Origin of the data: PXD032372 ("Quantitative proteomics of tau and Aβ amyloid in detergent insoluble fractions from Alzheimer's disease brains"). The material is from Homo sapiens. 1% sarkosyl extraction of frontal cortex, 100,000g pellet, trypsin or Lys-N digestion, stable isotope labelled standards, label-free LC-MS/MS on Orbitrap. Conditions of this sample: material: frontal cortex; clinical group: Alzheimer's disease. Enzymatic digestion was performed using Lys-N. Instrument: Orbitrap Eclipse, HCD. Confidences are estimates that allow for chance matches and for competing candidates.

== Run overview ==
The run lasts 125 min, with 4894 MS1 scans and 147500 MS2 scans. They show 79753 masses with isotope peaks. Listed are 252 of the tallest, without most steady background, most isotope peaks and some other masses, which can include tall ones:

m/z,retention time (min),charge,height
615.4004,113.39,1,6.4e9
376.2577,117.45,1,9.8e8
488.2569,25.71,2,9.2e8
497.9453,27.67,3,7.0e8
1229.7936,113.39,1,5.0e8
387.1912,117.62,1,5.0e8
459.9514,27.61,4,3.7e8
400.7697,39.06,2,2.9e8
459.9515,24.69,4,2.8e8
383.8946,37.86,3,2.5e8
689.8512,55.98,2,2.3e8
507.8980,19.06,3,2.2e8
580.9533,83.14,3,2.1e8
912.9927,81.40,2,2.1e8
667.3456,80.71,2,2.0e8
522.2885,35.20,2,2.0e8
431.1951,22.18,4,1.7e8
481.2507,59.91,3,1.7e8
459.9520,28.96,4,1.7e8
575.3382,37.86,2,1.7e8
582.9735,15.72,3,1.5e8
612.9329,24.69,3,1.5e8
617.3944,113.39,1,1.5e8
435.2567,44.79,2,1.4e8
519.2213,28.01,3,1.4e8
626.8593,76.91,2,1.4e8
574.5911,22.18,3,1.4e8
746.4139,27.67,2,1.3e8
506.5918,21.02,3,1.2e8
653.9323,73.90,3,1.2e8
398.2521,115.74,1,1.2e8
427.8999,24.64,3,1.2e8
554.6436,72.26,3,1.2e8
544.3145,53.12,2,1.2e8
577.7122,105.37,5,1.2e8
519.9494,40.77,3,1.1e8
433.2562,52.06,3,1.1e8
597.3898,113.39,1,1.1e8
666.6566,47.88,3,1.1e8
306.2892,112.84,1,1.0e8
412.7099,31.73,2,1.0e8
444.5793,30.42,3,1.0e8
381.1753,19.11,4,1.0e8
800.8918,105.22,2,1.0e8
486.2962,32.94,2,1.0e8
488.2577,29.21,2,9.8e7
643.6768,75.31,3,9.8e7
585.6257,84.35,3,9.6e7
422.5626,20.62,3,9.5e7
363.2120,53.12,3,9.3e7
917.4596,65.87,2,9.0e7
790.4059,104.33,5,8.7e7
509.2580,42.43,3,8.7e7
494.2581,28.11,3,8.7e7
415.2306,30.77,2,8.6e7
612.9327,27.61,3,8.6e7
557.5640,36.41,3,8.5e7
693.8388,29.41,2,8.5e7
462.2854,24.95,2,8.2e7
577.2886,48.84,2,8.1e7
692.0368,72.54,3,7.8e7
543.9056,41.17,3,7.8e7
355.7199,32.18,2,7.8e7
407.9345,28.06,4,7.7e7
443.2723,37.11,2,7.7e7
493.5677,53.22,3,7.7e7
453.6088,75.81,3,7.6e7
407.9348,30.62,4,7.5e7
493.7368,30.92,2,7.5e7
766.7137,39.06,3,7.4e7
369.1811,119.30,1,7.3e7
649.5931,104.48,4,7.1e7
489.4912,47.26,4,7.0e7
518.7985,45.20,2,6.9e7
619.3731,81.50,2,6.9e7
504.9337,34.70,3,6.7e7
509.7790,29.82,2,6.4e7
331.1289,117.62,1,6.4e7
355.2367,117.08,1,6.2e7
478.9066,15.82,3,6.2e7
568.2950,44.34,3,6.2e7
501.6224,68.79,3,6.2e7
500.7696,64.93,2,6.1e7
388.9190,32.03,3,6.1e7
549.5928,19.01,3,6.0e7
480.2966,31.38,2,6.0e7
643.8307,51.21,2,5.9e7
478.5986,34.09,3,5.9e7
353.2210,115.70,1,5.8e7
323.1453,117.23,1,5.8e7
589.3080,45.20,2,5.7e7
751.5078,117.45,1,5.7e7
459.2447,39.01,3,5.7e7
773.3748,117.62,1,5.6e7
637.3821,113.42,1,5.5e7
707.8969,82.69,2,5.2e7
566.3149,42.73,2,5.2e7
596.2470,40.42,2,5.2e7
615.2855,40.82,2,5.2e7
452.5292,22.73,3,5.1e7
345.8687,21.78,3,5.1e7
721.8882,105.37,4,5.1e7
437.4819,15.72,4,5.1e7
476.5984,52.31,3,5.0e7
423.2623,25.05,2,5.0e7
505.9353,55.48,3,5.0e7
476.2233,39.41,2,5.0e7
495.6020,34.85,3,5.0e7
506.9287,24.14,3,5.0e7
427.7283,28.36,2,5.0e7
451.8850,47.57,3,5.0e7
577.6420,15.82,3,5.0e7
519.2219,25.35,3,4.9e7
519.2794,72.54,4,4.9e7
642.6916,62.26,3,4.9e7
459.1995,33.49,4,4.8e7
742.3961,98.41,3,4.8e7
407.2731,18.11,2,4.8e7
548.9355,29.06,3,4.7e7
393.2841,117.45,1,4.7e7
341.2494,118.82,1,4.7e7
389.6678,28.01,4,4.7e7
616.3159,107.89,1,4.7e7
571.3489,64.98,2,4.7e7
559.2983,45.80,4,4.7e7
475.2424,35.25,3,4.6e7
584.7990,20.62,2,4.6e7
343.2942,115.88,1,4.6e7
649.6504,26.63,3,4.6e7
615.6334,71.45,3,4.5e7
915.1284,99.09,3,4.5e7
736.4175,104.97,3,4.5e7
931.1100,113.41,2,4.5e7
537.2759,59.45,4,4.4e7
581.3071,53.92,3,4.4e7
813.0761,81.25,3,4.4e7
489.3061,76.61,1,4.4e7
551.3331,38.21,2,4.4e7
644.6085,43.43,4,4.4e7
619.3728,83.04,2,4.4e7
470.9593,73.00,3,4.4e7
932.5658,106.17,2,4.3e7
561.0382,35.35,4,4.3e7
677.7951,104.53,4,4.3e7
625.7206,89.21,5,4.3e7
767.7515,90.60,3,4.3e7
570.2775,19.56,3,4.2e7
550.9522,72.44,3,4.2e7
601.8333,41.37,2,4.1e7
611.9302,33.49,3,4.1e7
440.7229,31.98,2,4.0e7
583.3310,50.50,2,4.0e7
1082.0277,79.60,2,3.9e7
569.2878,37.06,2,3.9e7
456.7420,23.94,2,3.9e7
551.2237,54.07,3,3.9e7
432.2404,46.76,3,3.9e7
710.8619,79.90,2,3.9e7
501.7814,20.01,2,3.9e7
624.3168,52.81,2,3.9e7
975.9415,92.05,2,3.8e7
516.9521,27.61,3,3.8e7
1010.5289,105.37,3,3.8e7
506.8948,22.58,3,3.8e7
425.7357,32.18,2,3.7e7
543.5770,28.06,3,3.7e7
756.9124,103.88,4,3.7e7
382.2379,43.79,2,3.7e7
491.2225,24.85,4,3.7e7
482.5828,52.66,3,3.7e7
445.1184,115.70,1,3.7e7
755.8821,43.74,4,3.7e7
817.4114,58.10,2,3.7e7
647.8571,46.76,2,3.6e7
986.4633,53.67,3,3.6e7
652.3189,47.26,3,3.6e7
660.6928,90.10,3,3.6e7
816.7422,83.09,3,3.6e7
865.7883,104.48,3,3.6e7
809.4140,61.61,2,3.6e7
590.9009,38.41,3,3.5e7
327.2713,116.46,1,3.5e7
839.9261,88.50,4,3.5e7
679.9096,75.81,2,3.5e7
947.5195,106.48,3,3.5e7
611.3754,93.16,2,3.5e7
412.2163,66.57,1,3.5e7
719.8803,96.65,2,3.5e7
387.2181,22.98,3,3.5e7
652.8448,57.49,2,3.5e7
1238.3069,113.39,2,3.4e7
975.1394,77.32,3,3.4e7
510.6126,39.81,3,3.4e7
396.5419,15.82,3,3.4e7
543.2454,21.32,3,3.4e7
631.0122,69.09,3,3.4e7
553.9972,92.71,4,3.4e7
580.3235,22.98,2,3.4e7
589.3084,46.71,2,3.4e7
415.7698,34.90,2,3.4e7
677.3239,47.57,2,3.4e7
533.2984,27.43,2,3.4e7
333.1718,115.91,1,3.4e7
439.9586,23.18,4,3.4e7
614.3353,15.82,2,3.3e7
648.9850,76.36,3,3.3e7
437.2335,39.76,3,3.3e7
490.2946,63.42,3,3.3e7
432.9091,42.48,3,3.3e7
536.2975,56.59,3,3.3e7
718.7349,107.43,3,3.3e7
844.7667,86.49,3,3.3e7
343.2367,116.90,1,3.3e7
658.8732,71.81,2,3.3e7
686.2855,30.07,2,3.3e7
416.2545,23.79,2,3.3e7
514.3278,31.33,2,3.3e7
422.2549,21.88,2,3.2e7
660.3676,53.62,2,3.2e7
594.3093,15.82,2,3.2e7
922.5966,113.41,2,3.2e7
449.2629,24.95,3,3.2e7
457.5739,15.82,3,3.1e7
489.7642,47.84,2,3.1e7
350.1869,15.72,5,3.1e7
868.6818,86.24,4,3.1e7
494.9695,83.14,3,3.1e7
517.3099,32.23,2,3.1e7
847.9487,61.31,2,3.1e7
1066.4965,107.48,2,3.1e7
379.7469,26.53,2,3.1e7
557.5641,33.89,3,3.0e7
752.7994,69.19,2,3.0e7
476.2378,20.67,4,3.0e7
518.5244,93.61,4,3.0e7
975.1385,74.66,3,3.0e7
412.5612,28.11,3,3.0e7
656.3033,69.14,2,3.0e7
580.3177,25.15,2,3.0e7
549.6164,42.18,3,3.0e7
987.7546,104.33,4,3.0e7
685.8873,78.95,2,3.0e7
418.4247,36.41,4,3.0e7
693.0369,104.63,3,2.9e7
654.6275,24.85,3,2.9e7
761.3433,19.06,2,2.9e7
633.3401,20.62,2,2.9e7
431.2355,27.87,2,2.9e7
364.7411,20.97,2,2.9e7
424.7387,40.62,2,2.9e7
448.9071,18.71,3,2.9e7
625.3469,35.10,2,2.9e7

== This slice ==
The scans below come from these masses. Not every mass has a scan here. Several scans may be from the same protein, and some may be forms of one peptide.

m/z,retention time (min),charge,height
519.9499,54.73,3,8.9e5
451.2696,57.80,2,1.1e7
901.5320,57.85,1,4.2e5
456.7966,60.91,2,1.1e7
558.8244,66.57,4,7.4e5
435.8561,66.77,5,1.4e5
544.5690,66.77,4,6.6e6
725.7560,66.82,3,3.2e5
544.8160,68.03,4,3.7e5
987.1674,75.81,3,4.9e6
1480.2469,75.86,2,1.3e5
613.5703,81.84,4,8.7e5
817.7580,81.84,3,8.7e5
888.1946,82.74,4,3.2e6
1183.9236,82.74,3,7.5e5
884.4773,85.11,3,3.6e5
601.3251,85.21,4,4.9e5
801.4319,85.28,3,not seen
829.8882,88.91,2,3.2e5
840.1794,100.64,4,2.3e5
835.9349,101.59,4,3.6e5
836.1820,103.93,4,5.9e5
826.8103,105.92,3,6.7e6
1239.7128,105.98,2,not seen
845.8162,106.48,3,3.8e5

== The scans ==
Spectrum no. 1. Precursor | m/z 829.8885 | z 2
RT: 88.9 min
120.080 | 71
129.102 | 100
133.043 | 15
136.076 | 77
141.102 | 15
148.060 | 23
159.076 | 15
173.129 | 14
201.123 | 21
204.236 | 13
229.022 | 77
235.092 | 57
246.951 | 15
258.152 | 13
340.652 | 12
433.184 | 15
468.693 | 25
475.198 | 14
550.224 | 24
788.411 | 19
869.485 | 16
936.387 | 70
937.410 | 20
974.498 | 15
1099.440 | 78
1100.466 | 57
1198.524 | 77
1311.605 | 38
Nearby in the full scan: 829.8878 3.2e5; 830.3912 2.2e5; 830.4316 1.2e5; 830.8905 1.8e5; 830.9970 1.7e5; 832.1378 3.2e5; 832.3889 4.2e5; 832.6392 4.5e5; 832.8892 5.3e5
Candidates: {"KC[Carbamidomethyl]E[Carbamidomethyl]FQDAYVLLSE": "60%", "KC[Carbamidomethyl]EFQD[Carbamidomethyl]AYVLLSE": "10%"}
The fragments leave the site open.
From: 60 kDa heat shock protein, mitochondrial (HSPD1, P10809), if the peptide is right
What each peak is, assuming the first: 148.06 is y1, 235.09 is y2, 475.20 is b3, 433.18 is b6++, 936.39 is b7, 468.69 is b7++, 1099.44 is b8, 550.22 is b8++, 1198.52 is b9, 1311.61 is b10, 173.13 is int. LS-CO, 201.12 is int. LS, 120.08 is imm. F, 133.04 is imm. C(cam), 136.08 is imm. Y

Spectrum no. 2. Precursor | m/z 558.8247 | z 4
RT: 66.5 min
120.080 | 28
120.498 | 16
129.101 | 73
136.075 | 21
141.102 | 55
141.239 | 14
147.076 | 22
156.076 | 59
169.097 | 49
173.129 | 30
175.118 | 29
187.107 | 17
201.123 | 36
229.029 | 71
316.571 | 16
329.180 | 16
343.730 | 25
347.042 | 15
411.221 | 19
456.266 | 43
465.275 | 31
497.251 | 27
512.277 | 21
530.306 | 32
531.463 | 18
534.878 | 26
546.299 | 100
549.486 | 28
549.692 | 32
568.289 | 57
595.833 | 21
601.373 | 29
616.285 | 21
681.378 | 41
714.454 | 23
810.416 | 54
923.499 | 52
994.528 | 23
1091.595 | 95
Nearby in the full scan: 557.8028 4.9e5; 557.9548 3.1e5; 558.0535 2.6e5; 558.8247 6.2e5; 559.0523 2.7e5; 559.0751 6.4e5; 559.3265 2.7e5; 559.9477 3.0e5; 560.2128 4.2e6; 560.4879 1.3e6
Candidates: {"KK[Carbamidomethyl]ISSIQSIVPALEIANAHR": "55%", "[Carbamidomethyl]-KKISSIQSIVPALEIANAHR": "10%"}
The fragments leave the site open.
From: 60 kDa heat shock protein, mitochondrial (HSPD1, P10809), if the peptide is right
What each peak is, assuming the first: 175.12 is y1, 497.25 is y4, 568.29 is y5, 681.38 is y6, 810.42 is y7, 923.50 is y8, 994.53 is y9, 1091.60 is y10, 546.30 is y10++, 595.83 is y11++, 601.37 is b5, 714.45 is b6, 465.28 is b8++, 456.27 is b8-H2O++, 141.10 is int. PA-CO, 169.10 is int. PA, 173.13 is int. IS-CO, 201.12 is int. IS, 329.18 is int. SIQ, 411.22 is int. PALE

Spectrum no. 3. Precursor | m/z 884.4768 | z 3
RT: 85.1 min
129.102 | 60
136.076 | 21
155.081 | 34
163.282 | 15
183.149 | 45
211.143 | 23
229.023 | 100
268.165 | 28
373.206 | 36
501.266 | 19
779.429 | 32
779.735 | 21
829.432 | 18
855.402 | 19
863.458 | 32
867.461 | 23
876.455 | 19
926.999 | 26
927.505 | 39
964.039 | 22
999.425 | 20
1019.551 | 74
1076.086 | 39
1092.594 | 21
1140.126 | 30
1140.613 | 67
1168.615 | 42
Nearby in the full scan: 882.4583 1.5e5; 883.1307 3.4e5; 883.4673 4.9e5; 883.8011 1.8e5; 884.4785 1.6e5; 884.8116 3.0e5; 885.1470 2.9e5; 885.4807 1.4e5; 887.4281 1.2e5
Candidates: {"KLGLVGWVQNTDRGTVQGQLQGPIS": "90%"}
From: Acylphosphatase-1 (ACYP1, P07311)
What each peak is: 373.21 is y4, 501.27 is y5, 927.51 is y9, 927.00 is b17++, 1019.55 is b19++, 1076.09 is b20++, 1140.13 is b21++, 1168.62 is b22++, 268.17 is int. GPI

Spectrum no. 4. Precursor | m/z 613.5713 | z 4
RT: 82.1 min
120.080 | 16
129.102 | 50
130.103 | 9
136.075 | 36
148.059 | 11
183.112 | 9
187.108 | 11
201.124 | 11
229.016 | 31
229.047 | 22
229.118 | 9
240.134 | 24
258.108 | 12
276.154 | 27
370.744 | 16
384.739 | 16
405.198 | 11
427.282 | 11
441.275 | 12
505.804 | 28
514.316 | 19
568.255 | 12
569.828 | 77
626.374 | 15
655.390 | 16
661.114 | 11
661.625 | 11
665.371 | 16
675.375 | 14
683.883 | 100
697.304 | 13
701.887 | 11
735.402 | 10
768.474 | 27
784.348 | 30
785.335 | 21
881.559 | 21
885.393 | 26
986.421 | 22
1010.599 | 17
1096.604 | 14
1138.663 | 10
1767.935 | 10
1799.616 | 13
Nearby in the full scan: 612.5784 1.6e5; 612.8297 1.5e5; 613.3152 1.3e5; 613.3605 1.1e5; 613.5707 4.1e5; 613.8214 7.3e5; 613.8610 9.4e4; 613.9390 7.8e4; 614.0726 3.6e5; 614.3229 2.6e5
Candidates: {"KRIQEIIEQLDVTTSEYEKE": "99%"}
From: 60 kDa heat shock protein, mitochondrial (HSPD1, P10809)
What each peak is: 148.06 is y1, 276.15 is y2, 405.20 is y3, 568.26 is y4, 697.30 is y5, 784.35 is y6, 885.39 is y7, 986.42 is y8, 655.39 is b5, 768.47 is b6, 384.74 is b6++, 881.56 is b7, 441.28 is b7++, 1010.60 is b8, 505.80 is b8++, 1138.66 is b9, 569.83 is b9++, 626.37 is b10++, 683.88 is b11++, 675.38 is b11-NH3++, 183.11 is int. VT-H2O, 201.12 is int. VT, 229.12 is int. LD, 258.11 is int. QE, 136.08 is imm. Y

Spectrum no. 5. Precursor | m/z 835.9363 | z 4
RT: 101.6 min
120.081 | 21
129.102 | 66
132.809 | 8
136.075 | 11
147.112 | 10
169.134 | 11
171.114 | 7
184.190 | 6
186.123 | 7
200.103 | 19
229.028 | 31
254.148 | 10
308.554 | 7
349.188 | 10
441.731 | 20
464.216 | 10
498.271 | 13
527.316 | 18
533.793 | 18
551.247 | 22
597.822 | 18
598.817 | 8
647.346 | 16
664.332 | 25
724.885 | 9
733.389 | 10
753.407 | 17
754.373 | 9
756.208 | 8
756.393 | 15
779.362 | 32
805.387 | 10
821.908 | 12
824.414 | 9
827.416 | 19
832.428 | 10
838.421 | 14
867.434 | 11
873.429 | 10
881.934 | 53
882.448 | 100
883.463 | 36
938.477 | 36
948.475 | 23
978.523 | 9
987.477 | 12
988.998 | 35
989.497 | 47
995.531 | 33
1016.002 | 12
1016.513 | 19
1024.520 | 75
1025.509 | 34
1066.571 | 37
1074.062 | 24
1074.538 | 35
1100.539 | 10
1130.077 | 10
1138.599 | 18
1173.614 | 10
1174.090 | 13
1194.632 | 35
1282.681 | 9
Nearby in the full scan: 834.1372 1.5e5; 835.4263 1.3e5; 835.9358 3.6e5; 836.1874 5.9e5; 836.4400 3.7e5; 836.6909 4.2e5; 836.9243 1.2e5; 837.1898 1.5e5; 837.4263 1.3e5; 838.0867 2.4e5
Candidates: {"KPVTTPEEIAQVATISANGDKEIGNIISDAMK": "99%"}
From: 60 kDa heat shock protein, mitochondrial (HSPD1, P10809)
What each peak is: 147.11 is y1, 349.19 is y3, 464.22 is y4, 551.25 is y5, 664.33 is y6, 948.48 is y9, 838.42 is y16++, 881.93 is y17++, 938.48 is y18++, 989.00 is y19++, 1024.52 is y20++, 1074.06 is y21++, 1173.61 is y23++, 527.32 is b5, 753.41 is b7, 882.45 is b8, 441.73 is b8++, 995.53 is b9, 498.27 is b9++, 1066.57 is b10, 533.79 is b10++, 1194.63 is b11, 597.82 is b11++, 647.35 is b12++, 733.39 is b14++, 1282.68 is b25++, 129.10 is y1-H2O, 873.43 is y17-NH3++, 1016.00 is y20-NH3++, 978.52 is b9-NH3, 724.89 is b14-NH3++, 171.11 is int. VA, 200.10 is int. AQ, 989.50 is y19++ iso1

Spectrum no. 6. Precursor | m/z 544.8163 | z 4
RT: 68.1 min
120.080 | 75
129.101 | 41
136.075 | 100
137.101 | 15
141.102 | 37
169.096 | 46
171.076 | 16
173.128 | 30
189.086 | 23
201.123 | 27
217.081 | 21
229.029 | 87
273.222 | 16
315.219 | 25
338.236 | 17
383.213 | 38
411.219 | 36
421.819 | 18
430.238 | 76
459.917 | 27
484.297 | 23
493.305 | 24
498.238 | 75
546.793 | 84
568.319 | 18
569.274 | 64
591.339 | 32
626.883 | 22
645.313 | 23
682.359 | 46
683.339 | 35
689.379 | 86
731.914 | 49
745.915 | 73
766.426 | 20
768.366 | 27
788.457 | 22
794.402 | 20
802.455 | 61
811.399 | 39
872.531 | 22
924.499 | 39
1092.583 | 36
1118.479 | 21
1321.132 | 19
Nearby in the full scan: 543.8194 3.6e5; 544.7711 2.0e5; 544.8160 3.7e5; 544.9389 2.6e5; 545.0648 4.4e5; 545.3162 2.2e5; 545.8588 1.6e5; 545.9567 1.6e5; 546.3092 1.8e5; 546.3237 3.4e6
Candidates: {"KKISSIQSIVPALEIAN[Deamidated]AHR": "99%"}
From: 60 kDa heat shock protein, mitochondrial (HSPD1, P10809)
What each peak is: 383.21 is y3, 498.24 is y4, 569.27 is y5, 682.36 is y6, 811.40 is y7, 924.50 is y8, 1092.58 is y10, 546.79 is y10++, 129.10 is b2++, 872.53 is b8, 493.31 is b9++, 626.88 is b12++, 484.30 is b9-H2O++, 411.22 is int. PALE

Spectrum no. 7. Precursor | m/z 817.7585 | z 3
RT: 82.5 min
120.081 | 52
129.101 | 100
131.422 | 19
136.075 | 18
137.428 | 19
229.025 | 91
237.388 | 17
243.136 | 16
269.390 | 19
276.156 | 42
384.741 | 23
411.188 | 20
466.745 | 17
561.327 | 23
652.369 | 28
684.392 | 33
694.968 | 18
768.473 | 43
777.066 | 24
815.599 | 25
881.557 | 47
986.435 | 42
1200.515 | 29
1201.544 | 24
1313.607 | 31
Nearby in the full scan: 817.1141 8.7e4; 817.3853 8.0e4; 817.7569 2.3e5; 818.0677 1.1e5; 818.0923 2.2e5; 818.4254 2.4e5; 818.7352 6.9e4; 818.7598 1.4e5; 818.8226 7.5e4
The same neutral mass as scan 4, in a different charge state and at about the same time. Recurring here: scan 4's b6, b6++, b7, y2 and y8.
Candidates: {"KRIQEIIEQLDVTTSEYEKE": "90%"}
From: 60 kDa heat shock protein, mitochondrial (HSPD1, P10809)
What each peak is: 276.16 is y2, 986.44 is y8, 1200.52 is y10, 1313.61 is y11, 768.47 is b6, 384.74 is b6++, 881.56 is b7, 561.33 is b9-NH3++, 136.08 is imm. Y

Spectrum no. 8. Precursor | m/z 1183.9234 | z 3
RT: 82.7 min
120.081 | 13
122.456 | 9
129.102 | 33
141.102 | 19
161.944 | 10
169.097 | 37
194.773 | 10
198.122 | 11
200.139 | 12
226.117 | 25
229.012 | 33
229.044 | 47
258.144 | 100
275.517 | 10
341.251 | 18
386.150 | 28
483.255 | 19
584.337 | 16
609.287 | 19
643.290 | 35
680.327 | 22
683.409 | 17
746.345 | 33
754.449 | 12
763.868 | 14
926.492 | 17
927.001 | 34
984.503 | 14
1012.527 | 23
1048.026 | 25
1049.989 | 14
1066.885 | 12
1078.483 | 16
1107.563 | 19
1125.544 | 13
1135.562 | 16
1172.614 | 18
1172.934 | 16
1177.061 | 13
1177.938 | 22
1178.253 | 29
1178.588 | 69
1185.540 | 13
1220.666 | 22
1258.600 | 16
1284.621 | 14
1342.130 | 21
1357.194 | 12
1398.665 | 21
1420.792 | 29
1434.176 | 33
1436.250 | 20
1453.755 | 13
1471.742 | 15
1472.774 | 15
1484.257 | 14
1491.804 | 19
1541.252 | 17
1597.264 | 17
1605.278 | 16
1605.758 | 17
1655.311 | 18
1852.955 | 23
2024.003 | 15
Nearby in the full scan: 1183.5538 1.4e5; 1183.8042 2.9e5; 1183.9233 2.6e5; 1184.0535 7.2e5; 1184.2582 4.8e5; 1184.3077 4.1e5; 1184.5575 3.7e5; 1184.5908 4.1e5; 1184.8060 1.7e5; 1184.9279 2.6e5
Candidates: {"KLVQDVANNTNEEAGDGTTTATVLARSIAKEGFE": "90%"}
From: 60 kDa heat shock protein, mitochondrial (HSPD1, P10809)
What each peak is: 609.29 is y5, 680.33 is y6, 1107.56 is y10, 1220.67 is y11, 1420.79 is y13, 1491.80 is y14, 926.49 is y18++, 2024.00 is y20, 1012.53 is y20++, 1048.03 is y21++, 1177.06 is y23++, 1284.62 is y25++, 1398.67 is y27++, 1434.18 is y28++, 1541.25 is y30++, 1605.28 is y31++, 341.25 is b3, 584.34 is b5, 683.41 is b6, 754.45 is b7, 763.87 is b14++, 483.26 is b9-NH3++, 1177.94 is parent-H2O+++, 1178.25 is parent-NH3+++, 120.08 is imm. F, 927.00 is y18++ iso1, 1178.59 is parent-NH3+++ iso1

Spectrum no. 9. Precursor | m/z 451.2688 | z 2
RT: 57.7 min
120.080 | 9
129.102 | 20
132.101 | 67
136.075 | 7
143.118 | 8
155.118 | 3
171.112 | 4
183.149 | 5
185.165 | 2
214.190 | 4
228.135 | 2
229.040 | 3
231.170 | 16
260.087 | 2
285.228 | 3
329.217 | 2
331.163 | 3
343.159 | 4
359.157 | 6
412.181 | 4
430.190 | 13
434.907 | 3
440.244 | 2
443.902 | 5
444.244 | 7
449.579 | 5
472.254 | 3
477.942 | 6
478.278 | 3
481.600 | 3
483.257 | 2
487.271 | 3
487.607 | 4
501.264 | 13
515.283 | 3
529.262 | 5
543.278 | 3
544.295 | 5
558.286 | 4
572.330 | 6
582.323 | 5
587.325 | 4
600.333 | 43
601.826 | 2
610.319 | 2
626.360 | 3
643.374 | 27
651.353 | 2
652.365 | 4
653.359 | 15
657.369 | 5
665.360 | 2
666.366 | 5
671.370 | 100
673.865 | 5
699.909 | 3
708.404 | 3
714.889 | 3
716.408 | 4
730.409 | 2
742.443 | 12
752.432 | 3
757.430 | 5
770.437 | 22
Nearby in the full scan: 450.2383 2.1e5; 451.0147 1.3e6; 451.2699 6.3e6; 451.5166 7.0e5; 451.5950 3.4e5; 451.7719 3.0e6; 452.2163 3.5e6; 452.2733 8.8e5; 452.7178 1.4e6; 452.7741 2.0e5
Candidates: {"KLSDGVAVL": "99%"}
From: 60 kDa heat shock protein, mitochondrial (HSPD1, P10809)
What each peak is: 132.10 is y1, 231.17 is y2, 329.22 is b3, 444.24 is b4, 501.26 is b5, 600.33 is b6, 671.37 is b7, 770.44 is b8, 483.26 is b5-H2O, 582.32 is b6-H2O, 653.36 is b7-H2O, 752.43 is b8-H2O, 214.19 is a2, 643.37 is a7, 742.44 is a8, 143.12 is int. VA-CO, 171.11 is int. VA, 228.14 is int. GVA, 260.09 is int. SDG, 343.16 is int. DGVA, 359.16 is int. SDGV

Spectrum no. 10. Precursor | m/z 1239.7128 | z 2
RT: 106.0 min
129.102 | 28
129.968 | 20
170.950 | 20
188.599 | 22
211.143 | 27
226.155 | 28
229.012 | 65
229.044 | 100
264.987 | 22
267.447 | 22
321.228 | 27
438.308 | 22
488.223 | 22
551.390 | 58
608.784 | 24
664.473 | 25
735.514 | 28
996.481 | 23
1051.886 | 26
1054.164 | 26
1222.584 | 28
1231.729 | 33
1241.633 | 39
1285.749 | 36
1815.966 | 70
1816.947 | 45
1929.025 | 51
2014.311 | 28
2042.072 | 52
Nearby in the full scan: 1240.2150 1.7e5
Candidates: {"KPLVIIAEDVDGEALSTLVLNRL": "90%"}
From: 60 kDa heat shock protein, mitochondrial (HSPD1, P10809)
What each peak is: 1285.75 is y12, 226.16 is b2, 438.31 is b4, 551.39 is b5, 664.47 is b6, 735.51 is b7, 321.23 is b3-H2O

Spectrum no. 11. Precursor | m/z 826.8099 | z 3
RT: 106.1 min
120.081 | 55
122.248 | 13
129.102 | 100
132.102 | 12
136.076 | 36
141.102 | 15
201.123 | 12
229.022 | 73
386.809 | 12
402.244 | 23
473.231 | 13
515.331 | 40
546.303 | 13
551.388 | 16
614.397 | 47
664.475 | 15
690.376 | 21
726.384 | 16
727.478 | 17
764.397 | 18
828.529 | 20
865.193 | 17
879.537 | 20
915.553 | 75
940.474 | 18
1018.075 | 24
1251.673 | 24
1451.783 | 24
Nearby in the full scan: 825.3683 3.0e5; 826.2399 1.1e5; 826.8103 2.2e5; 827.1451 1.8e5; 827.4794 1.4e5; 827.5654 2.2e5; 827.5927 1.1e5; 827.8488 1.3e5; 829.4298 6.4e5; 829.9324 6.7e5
Candidates: {"KPLVIIAEDVDGEALSTLVLNRL": "90%"}
From: 60 kDa heat shock protein, mitochondrial (HSPD1, P10809)
What each peak is: 132.10 is y1, 402.24 is y3, 515.33 is y4, 614.40 is y5, 727.48 is y6, 828.53 is y7, 915.55 is y8, 551.39 is b5, 664.48 is b6, 690.38 is b13++

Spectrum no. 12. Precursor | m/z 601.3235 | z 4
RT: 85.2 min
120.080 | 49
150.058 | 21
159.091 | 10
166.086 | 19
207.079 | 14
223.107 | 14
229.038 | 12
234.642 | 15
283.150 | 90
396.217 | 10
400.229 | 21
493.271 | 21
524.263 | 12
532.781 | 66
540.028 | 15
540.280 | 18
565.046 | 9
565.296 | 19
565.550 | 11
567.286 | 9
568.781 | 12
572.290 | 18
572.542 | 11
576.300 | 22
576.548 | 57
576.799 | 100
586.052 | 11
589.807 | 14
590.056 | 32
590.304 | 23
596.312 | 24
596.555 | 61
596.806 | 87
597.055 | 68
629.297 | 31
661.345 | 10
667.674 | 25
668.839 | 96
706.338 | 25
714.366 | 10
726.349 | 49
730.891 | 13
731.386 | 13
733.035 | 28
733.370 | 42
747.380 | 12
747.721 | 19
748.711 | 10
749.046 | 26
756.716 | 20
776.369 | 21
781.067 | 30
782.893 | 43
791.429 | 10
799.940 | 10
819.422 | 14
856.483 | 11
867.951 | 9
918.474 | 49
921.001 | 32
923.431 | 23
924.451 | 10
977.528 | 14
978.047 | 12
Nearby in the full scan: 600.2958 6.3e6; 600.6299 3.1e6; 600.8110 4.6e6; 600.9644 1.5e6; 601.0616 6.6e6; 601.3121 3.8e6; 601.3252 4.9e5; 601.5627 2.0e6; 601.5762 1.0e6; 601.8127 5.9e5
Candidates: {"KGVITVKDGKTLNDELEIIEGM": "90%"}
From: 60 kDa heat shock protein, mitochondrial (HSPD1, P10809)
What each peak is: 150.06 is y1, 207.08 is y2, 799.94 is b15++, 856.48 is b16++, 921.00 is b17++, 791.43 is b15-NH3++

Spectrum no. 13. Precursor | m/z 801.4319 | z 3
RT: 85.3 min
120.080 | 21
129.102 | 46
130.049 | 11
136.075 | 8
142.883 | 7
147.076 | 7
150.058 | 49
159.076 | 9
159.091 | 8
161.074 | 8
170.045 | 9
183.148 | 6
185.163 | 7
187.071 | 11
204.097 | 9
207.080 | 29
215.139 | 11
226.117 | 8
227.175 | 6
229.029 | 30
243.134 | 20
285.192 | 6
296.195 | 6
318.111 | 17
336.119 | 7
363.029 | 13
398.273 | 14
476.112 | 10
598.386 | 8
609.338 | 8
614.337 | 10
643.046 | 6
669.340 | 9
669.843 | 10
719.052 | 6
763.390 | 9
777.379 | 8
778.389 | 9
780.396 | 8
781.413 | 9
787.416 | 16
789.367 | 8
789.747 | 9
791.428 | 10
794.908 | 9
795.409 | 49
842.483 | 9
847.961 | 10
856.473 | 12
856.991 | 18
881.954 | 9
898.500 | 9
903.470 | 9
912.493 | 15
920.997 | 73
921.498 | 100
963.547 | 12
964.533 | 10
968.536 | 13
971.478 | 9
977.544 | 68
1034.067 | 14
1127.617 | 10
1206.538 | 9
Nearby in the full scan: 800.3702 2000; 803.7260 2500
The same neutral mass as scan 12, at another charge and at about the same time. Recurring here: scan 12's b16++, b17++, y1 and y2.
Candidates: {"KGVITVKDGKTLNDELEIIEGM": "90%"}
From: 60 kDa heat shock protein, mitochondrial (HSPD1, P10809)
What each peak is: 150.06 is y1, 207.08 is y2, 336.12 is y3, 285.19 is b3, 398.27 is b4, 598.39 is b6, 856.47 is b16++, 921.00 is b17++, 977.54 is b18++, 1034.07 is b19++, 318.11 is y3-H2O, 791.43 is b15-NH3++, 847.96 is b16-NH3++, 912.49 is b17-NH3++, 968.54 is b18-H2O++, 795.41 is parent-H2O+++, 921.50 is b17++ iso1

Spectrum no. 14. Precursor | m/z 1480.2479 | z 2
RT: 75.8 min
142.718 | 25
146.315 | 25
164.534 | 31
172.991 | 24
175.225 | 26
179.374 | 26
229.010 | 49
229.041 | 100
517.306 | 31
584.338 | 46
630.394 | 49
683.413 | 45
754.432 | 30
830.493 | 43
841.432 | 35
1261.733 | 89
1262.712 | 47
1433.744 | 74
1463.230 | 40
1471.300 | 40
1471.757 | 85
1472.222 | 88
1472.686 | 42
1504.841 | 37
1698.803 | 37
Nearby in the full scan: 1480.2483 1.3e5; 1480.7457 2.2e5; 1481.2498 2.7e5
Compared with scan 8, the neutral mass is about 590.27 Da lighter. Recurring here: that scan's b5, b6 and b7. Moved by the same mass: that scan's y10 to 517.31 (y5 here), y11 to 630.39 (y6 here), y20 to 1433.74 (y15 here).
Candidates: {"KLVQDVANNTNEEAGDGTTTATVLARSIA": "90%"}
From: 60 kDa heat shock protein, mitochondrial (HSPD1, P10809)
What each peak is: 517.31 is y5, 630.39 is y6, 1261.73 is y13, 1433.74 is y15, 584.34 is b5, 683.41 is b6, 754.43 is b7, 1698.80 is b16, 1471.76 is parent-NH3++

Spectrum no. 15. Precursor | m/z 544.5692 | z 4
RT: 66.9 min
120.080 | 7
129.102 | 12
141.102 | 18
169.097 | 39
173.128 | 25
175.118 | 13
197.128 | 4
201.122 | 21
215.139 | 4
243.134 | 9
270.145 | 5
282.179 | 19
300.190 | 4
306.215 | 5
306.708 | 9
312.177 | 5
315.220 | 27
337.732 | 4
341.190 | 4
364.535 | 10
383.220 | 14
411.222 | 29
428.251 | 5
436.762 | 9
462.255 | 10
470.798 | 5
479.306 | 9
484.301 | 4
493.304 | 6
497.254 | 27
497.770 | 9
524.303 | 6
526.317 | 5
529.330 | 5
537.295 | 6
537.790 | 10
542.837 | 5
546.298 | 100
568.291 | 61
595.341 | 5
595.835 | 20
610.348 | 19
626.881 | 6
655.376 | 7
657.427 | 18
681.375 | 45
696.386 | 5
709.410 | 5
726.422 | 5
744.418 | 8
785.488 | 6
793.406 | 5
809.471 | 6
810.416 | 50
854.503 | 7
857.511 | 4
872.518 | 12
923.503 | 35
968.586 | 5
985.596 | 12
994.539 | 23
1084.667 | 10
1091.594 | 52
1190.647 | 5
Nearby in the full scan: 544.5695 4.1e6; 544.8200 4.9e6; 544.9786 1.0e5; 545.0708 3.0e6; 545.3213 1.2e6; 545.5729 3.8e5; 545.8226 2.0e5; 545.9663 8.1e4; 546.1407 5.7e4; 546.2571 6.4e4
Against scan 6, this peptide measures about 0.99 Da lighter. The peaks in common include that scan's b2++, b8, b9++ and b12++. Moved by the same mass: scan 6's y4 to 497.25, y5 to 568.29, y6 to 681.38, y7 to 810.42, y8 to 923.50.
Candidates: {"KKISSIQSIVPALEIANAHR": "99%"}
From: 60 kDa heat shock protein, mitochondrial (HSPD1, P10809)
What each peak is: 175.12 is y1, 312.18 is y2, 497.25 is y4, 568.29 is y5, 681.38 is y6, 341.19 is y6++, 810.42 is y7, 923.50 is y8, 462.26 is y8++, 994.54 is y9, 497.77 is y9++, 1091.59 is y10, 546.30 is y10++, 364.54 is y10+++, 1190.65 is y11, 595.84 is y11++, 129.10 is b2++, 657.43 is b6, 785.49 is b7, 872.52 is b8, 436.76 is b8++, 985.60 is b9, 493.30 is b9++, 1084.67 is b10, 542.84 is b10++, 626.88 is b12++, 537.30 is y10-H2O++, 537.79 is y10-NH3++, 854.50 is b8-H2O, 428.25 is b8-NH3++, 484.30 is b9-H2O++, 141.10 is int. PA-CO, 169.10 is int. PA, 173.13 is int. IS-CO, 197.13 is int. VP, 201.12 is int. IS, 215.14 is int. LE-CO, 243.13 is int. LE, 282.18 is int. PAL, 300.19 is int. SIV, 411.22 is int. PALE, 524.30 is int. PALEI, 595.34 is int. PALEIA

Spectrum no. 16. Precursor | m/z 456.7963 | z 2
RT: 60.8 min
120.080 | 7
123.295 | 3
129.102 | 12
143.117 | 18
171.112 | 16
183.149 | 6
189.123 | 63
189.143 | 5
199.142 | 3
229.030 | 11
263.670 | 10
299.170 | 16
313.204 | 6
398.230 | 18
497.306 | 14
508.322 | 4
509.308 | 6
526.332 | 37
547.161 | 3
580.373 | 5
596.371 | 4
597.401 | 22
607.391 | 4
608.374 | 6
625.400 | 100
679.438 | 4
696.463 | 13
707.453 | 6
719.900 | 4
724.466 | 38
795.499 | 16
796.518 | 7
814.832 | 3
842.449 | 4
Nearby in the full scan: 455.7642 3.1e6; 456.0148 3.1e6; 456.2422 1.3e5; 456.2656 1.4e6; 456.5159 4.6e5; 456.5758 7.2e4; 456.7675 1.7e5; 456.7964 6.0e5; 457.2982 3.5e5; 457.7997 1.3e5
Candidates: {"KVGLQVVAV": "99%"}
From: 60 kDa heat shock protein, mitochondrial (HSPD1, P10809)
What each peak is: 189.12 is y2, 526.33 is b5, 263.67 is b5++, 625.40 is b6, 313.20 is b6++, 724.47 is b7, 795.50 is b8, 171.11 is y2-H2O, 508.32 is b5-H2O, 509.31 is b5-NH3, 607.39 is b6-H2O, 608.37 is b6-NH3, 597.40 is a6, 199.14 is int. VV, 299.17 is int. GLQ

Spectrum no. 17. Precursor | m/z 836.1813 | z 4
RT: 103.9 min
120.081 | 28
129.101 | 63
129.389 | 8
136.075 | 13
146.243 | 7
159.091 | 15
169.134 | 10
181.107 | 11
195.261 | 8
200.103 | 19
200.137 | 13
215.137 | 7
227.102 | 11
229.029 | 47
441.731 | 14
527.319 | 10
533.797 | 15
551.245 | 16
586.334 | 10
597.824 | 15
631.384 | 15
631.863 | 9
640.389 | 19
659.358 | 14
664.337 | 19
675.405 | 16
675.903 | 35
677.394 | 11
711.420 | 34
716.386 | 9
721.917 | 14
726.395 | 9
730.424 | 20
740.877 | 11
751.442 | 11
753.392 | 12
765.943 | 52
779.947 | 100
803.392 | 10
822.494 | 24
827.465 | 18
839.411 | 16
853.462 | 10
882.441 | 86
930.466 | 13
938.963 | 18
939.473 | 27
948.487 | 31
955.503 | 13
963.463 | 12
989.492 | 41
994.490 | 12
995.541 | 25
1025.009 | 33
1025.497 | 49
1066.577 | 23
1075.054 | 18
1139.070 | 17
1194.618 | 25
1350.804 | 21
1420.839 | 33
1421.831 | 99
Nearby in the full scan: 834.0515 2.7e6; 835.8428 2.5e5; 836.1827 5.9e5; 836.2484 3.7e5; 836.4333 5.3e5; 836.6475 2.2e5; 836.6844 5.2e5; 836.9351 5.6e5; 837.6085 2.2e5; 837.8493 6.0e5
Against scan 5, this peptide measures about 0.98 Da heavier. The peaks in common include scan 5's b9, b10, b10++, b11, b11++, y5, y6 and y9. Moved by the same mass, divided by the ion's charge: that scan's y18++ to 938.96, y19++ to 989.49, y20++ to 1025.01.
Candidates: {"KPVTTPEEIAQVATISAN[Deamidated]GDKEIGNIISDAMK": "80%"}
From: 60 kDa heat shock protein, mitochondrial (HSPD1, P10809), if the peptide is right
What each peak is: 551.25 is y5, 664.34 is y6, 948.49 is y9, 803.39 is y15++, 938.96 is y18++, 989.49 is y19++, 1025.01 is y20++, 527.32 is b5, 882.44 is b8, 441.73 is b8++, 995.54 is b9, 1066.58 is b10, 533.80 is b10++, 1194.62 is b11, 597.82 is b11++, 129.10 is y1-H2O, 930.47 is y9-H2O

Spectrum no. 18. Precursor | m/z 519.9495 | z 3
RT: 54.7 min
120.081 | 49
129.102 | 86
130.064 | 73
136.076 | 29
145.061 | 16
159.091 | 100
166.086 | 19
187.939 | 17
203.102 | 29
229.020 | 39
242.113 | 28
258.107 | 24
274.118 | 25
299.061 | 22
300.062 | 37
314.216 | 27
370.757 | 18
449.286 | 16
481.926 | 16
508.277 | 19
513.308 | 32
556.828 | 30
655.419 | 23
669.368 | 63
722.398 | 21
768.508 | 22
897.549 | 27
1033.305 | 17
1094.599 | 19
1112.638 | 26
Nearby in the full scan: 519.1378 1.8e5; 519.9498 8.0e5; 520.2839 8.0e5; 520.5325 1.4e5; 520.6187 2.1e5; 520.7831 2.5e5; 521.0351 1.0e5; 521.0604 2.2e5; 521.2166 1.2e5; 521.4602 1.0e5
Candidates: {"KGRTVIIEQSWGSP": "90%"}
From: 60 kDa heat shock protein, mitochondrial (HSPD1, P10809)
What each peak is: 203.10 is y2, 655.42 is b6, 768.51 is b7, 897.55 is b8, 513.31 is b9++, 1112.64 is b10, 556.83 is b10++, 242.11 is y3-H2O, 669.37 is b12-H2O++, 145.06 is int. GS, 258.11 is int. EQ, 274.12 is int. SW, 159.09 is imm. W

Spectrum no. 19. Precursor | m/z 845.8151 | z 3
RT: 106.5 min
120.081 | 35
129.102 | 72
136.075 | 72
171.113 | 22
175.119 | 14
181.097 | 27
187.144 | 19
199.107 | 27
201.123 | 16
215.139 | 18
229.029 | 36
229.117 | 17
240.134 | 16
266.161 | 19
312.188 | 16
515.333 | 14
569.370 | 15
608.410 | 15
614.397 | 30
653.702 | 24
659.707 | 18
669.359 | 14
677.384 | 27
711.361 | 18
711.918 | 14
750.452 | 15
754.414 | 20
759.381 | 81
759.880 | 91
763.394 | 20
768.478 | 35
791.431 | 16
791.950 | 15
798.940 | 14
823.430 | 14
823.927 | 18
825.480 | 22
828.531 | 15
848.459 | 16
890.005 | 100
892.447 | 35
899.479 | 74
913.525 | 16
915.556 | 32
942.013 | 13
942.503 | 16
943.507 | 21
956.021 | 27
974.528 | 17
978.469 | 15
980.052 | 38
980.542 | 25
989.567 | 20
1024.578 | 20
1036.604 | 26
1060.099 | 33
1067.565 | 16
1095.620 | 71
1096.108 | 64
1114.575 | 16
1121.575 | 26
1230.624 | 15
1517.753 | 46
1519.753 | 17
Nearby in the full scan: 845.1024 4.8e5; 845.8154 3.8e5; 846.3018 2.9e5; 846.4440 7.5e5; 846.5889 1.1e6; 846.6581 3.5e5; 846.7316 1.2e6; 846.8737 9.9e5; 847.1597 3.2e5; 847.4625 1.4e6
Candidates: unassigned

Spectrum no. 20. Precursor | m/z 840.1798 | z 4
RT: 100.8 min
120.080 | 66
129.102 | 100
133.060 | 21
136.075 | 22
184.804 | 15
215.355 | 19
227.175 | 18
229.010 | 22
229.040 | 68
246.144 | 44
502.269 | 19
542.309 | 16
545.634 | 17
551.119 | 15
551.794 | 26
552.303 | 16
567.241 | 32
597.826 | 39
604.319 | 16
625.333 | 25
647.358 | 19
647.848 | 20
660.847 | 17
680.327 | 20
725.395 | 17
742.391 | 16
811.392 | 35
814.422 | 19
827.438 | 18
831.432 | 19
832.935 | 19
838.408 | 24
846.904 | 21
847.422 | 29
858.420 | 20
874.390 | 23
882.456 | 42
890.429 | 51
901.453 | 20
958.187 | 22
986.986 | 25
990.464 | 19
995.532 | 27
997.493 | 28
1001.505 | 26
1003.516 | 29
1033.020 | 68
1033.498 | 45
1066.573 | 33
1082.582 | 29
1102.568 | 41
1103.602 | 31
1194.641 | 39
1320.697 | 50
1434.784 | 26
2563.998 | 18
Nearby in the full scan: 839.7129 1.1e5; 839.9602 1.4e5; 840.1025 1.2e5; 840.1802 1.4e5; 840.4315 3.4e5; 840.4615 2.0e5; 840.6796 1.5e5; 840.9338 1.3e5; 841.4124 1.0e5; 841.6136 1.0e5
Against scan 5, the neutral mass is about 16.97 Da heavier. Shared peaks include scan 5's b8, b9, b10, b11, b11++ and b12++. Moved by the same mass, divided by the ion's charge: that scan's y16++ to 846.90, y17++ to 890.43, y19++ to 997.49, y20++ to 1033.02.
Candidates: {"KPVTTPEEIAQVATISAN[Deamidated]GDKEIGNIISDAM[Oxidation]K": "65%", "KPVTTPEEIAQVATISANGDKEIGN[Deamidated]IISDAM[Oxidation]K": "15%"}
The fragments leave the site open.
From: 60 kDa heat shock protein, mitochondrial (HSPD1, P10809), if the peptide is right
What each peak is, assuming the first: 567.24 is y5, 680.33 is y6, 811.39 is y15++, 846.90 is y16++, 890.43 is y17++, 997.49 is y19++, 1033.02 is y20++, 882.46 is b8, 995.53 is b9, 1066.57 is b10, 1194.64 is b11, 597.83 is b11++, 647.36 is b12++, 129.10 is y1-H2O, 838.41 is y16-NH3++, 1003.52 is b20-H2O++

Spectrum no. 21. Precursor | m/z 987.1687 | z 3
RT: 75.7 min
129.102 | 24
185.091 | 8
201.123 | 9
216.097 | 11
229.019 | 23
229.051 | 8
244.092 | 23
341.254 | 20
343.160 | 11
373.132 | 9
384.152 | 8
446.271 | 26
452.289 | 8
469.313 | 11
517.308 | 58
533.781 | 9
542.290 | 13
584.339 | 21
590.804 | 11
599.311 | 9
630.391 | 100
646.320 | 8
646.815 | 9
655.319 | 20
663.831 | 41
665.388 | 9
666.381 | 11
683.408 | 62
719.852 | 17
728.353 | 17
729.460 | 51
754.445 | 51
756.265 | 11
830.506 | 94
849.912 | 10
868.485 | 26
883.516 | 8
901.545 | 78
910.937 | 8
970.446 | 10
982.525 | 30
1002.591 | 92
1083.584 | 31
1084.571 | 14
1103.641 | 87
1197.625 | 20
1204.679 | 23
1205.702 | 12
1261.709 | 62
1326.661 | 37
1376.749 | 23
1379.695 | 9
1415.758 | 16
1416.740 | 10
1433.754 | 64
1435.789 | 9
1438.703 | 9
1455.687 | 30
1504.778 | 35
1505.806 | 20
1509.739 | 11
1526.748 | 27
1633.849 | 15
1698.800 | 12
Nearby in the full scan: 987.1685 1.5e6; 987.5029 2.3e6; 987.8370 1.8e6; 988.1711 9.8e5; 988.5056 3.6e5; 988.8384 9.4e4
Same neutral mass as scan 14, at another charge and at about the same time. Recurring here: that scan's b5, b6, b7, b16, y5, y6, y13 and y15.
Candidates: {"KLVQDVANNTNEEAGDGTTTATVLARSIA": "99%"}
From: 60 kDa heat shock protein, mitochondrial (HSPD1, P10809)
What each peak is: 446.27 is y4, 517.31 is y5, 630.39 is y6, 729.46 is y7, 830.51 is y8, 901.55 is y9, 1002.59 is y10, 1103.64 is y11, 1204.68 is y12, 1261.71 is y13, 1376.75 is y14, 1433.75 is y15, 1504.78 is y16, 1633.85 is y17, 341.25 is b3, 469.31 is b4, 584.34 is b5, 683.41 is b6, 754.45 is b7, 868.49 is b8, 982.53 is b9, 1083.58 is b10, 542.29 is b10++, 1197.63 is b11, 599.31 is b11++, 1326.66 is b12, 663.83 is b12++, 1455.69 is b13, 728.35 is b13++, 1526.75 is b14, 1698.80 is b16, 1415.76 is y15-H2O, 1416.74 is y15-NH3, 452.29 is b4-NH3, 665.39 is b6-H2O, 666.38 is b6-NH3, 533.78 is b10-NH3++, 590.80 is b11-NH3++, 655.32 is b12-NH3++, 719.85 is b13-NH3++, 970.45 is b19-H2O++, 201.12 is int. TV, 216.10 is int. NT, 244.09 is int. QD, 343.16 is int. VQD, 373.13 is int. NEE

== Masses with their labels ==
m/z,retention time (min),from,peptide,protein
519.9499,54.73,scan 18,KGRTVIIEQSWGSP,HSPD1
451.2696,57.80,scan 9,KLSDGVAVL,HSPD1
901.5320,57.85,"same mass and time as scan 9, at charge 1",KLSDGVAVL,HSPD1
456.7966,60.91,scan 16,KVGLQVVAV,HSPD1
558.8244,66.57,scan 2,KK[Carbamidomethyl]ISSIQSIVPALEIANAHR (uncertain),"HSPD1, if the peptide is right"
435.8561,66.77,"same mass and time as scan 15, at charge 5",KKISSIQSIVPALEIANAHR,HSPD1
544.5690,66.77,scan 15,KKISSIQSIVPALEIANAHR,HSPD1
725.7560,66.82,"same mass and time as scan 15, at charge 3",KKISSIQSIVPALEIANAHR,HSPD1
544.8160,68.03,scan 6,KKISSIQSIVPALEIAN[Deamidated]AHR,HSPD1
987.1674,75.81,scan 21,KLVQDVANNTNEEAGDGTTTATVLARSIA,HSPD1
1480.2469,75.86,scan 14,KLVQDVANNTNEEAGDGTTTATVLARSIA,HSPD1
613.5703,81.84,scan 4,KRIQEIIEQLDVTTSEYEKE,HSPD1
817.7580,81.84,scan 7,KRIQEIIEQLDVTTSEYEKE,HSPD1
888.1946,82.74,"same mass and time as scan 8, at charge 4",KLVQDVANNTNEEAGDGTTTATVLARSIAKEGFE,HSPD1
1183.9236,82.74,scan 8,KLVQDVANNTNEEAGDGTTTATVLARSIAKEGFE,HSPD1
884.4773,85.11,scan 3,KLGLVGWVQNTDRGTVQGQLQGPIS,ACYP1
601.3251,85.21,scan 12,KGVITVKDGKTLNDELEIIEGM,HSPD1
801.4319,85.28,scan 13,KGVITVKDGKTLNDELEIIEGM,HSPD1
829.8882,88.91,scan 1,KC[Carbamidomethyl]E[Carbamidomethyl]FQDAYVLLSE (uncertain),"HSPD1, if the peptide is right"
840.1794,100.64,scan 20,KPVTTPEEIAQVATISAN[Deamidated]GDKEIGNIISDAM[Oxidation]K (uncertain),"HSPD1, if the peptide is right"
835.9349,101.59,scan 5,KPVTTPEEIAQVATISANGDKEIGNIISDAMK,HSPD1
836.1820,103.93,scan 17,KPVTTPEEIAQVATISAN[Deamidated]GDKEIGNIISDAMK (uncertain),"HSPD1, if the peptide is right"
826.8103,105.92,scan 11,KPLVIIAEDVDGEALSTLVLNRL,HSPD1
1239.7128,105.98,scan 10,KPLVIIAEDVDGEALSTLVLNRL,HSPD1
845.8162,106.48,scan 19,no label,-

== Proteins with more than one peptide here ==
- Scans 4, 5, 6, 7, 8, 9, 10, 11, 12, 13, 14, 15, 16, 18 and 21: 10 peptides of 60 kDa heat shock protein, mitochondrial (HSPD1, P10809). These scans cover residues 58-71, 96-129, 160-191, 196-217, 249-300, 369-388 and 396-404 of its 573 residues. Scans 1, 2, 17 and 20 may belong here too.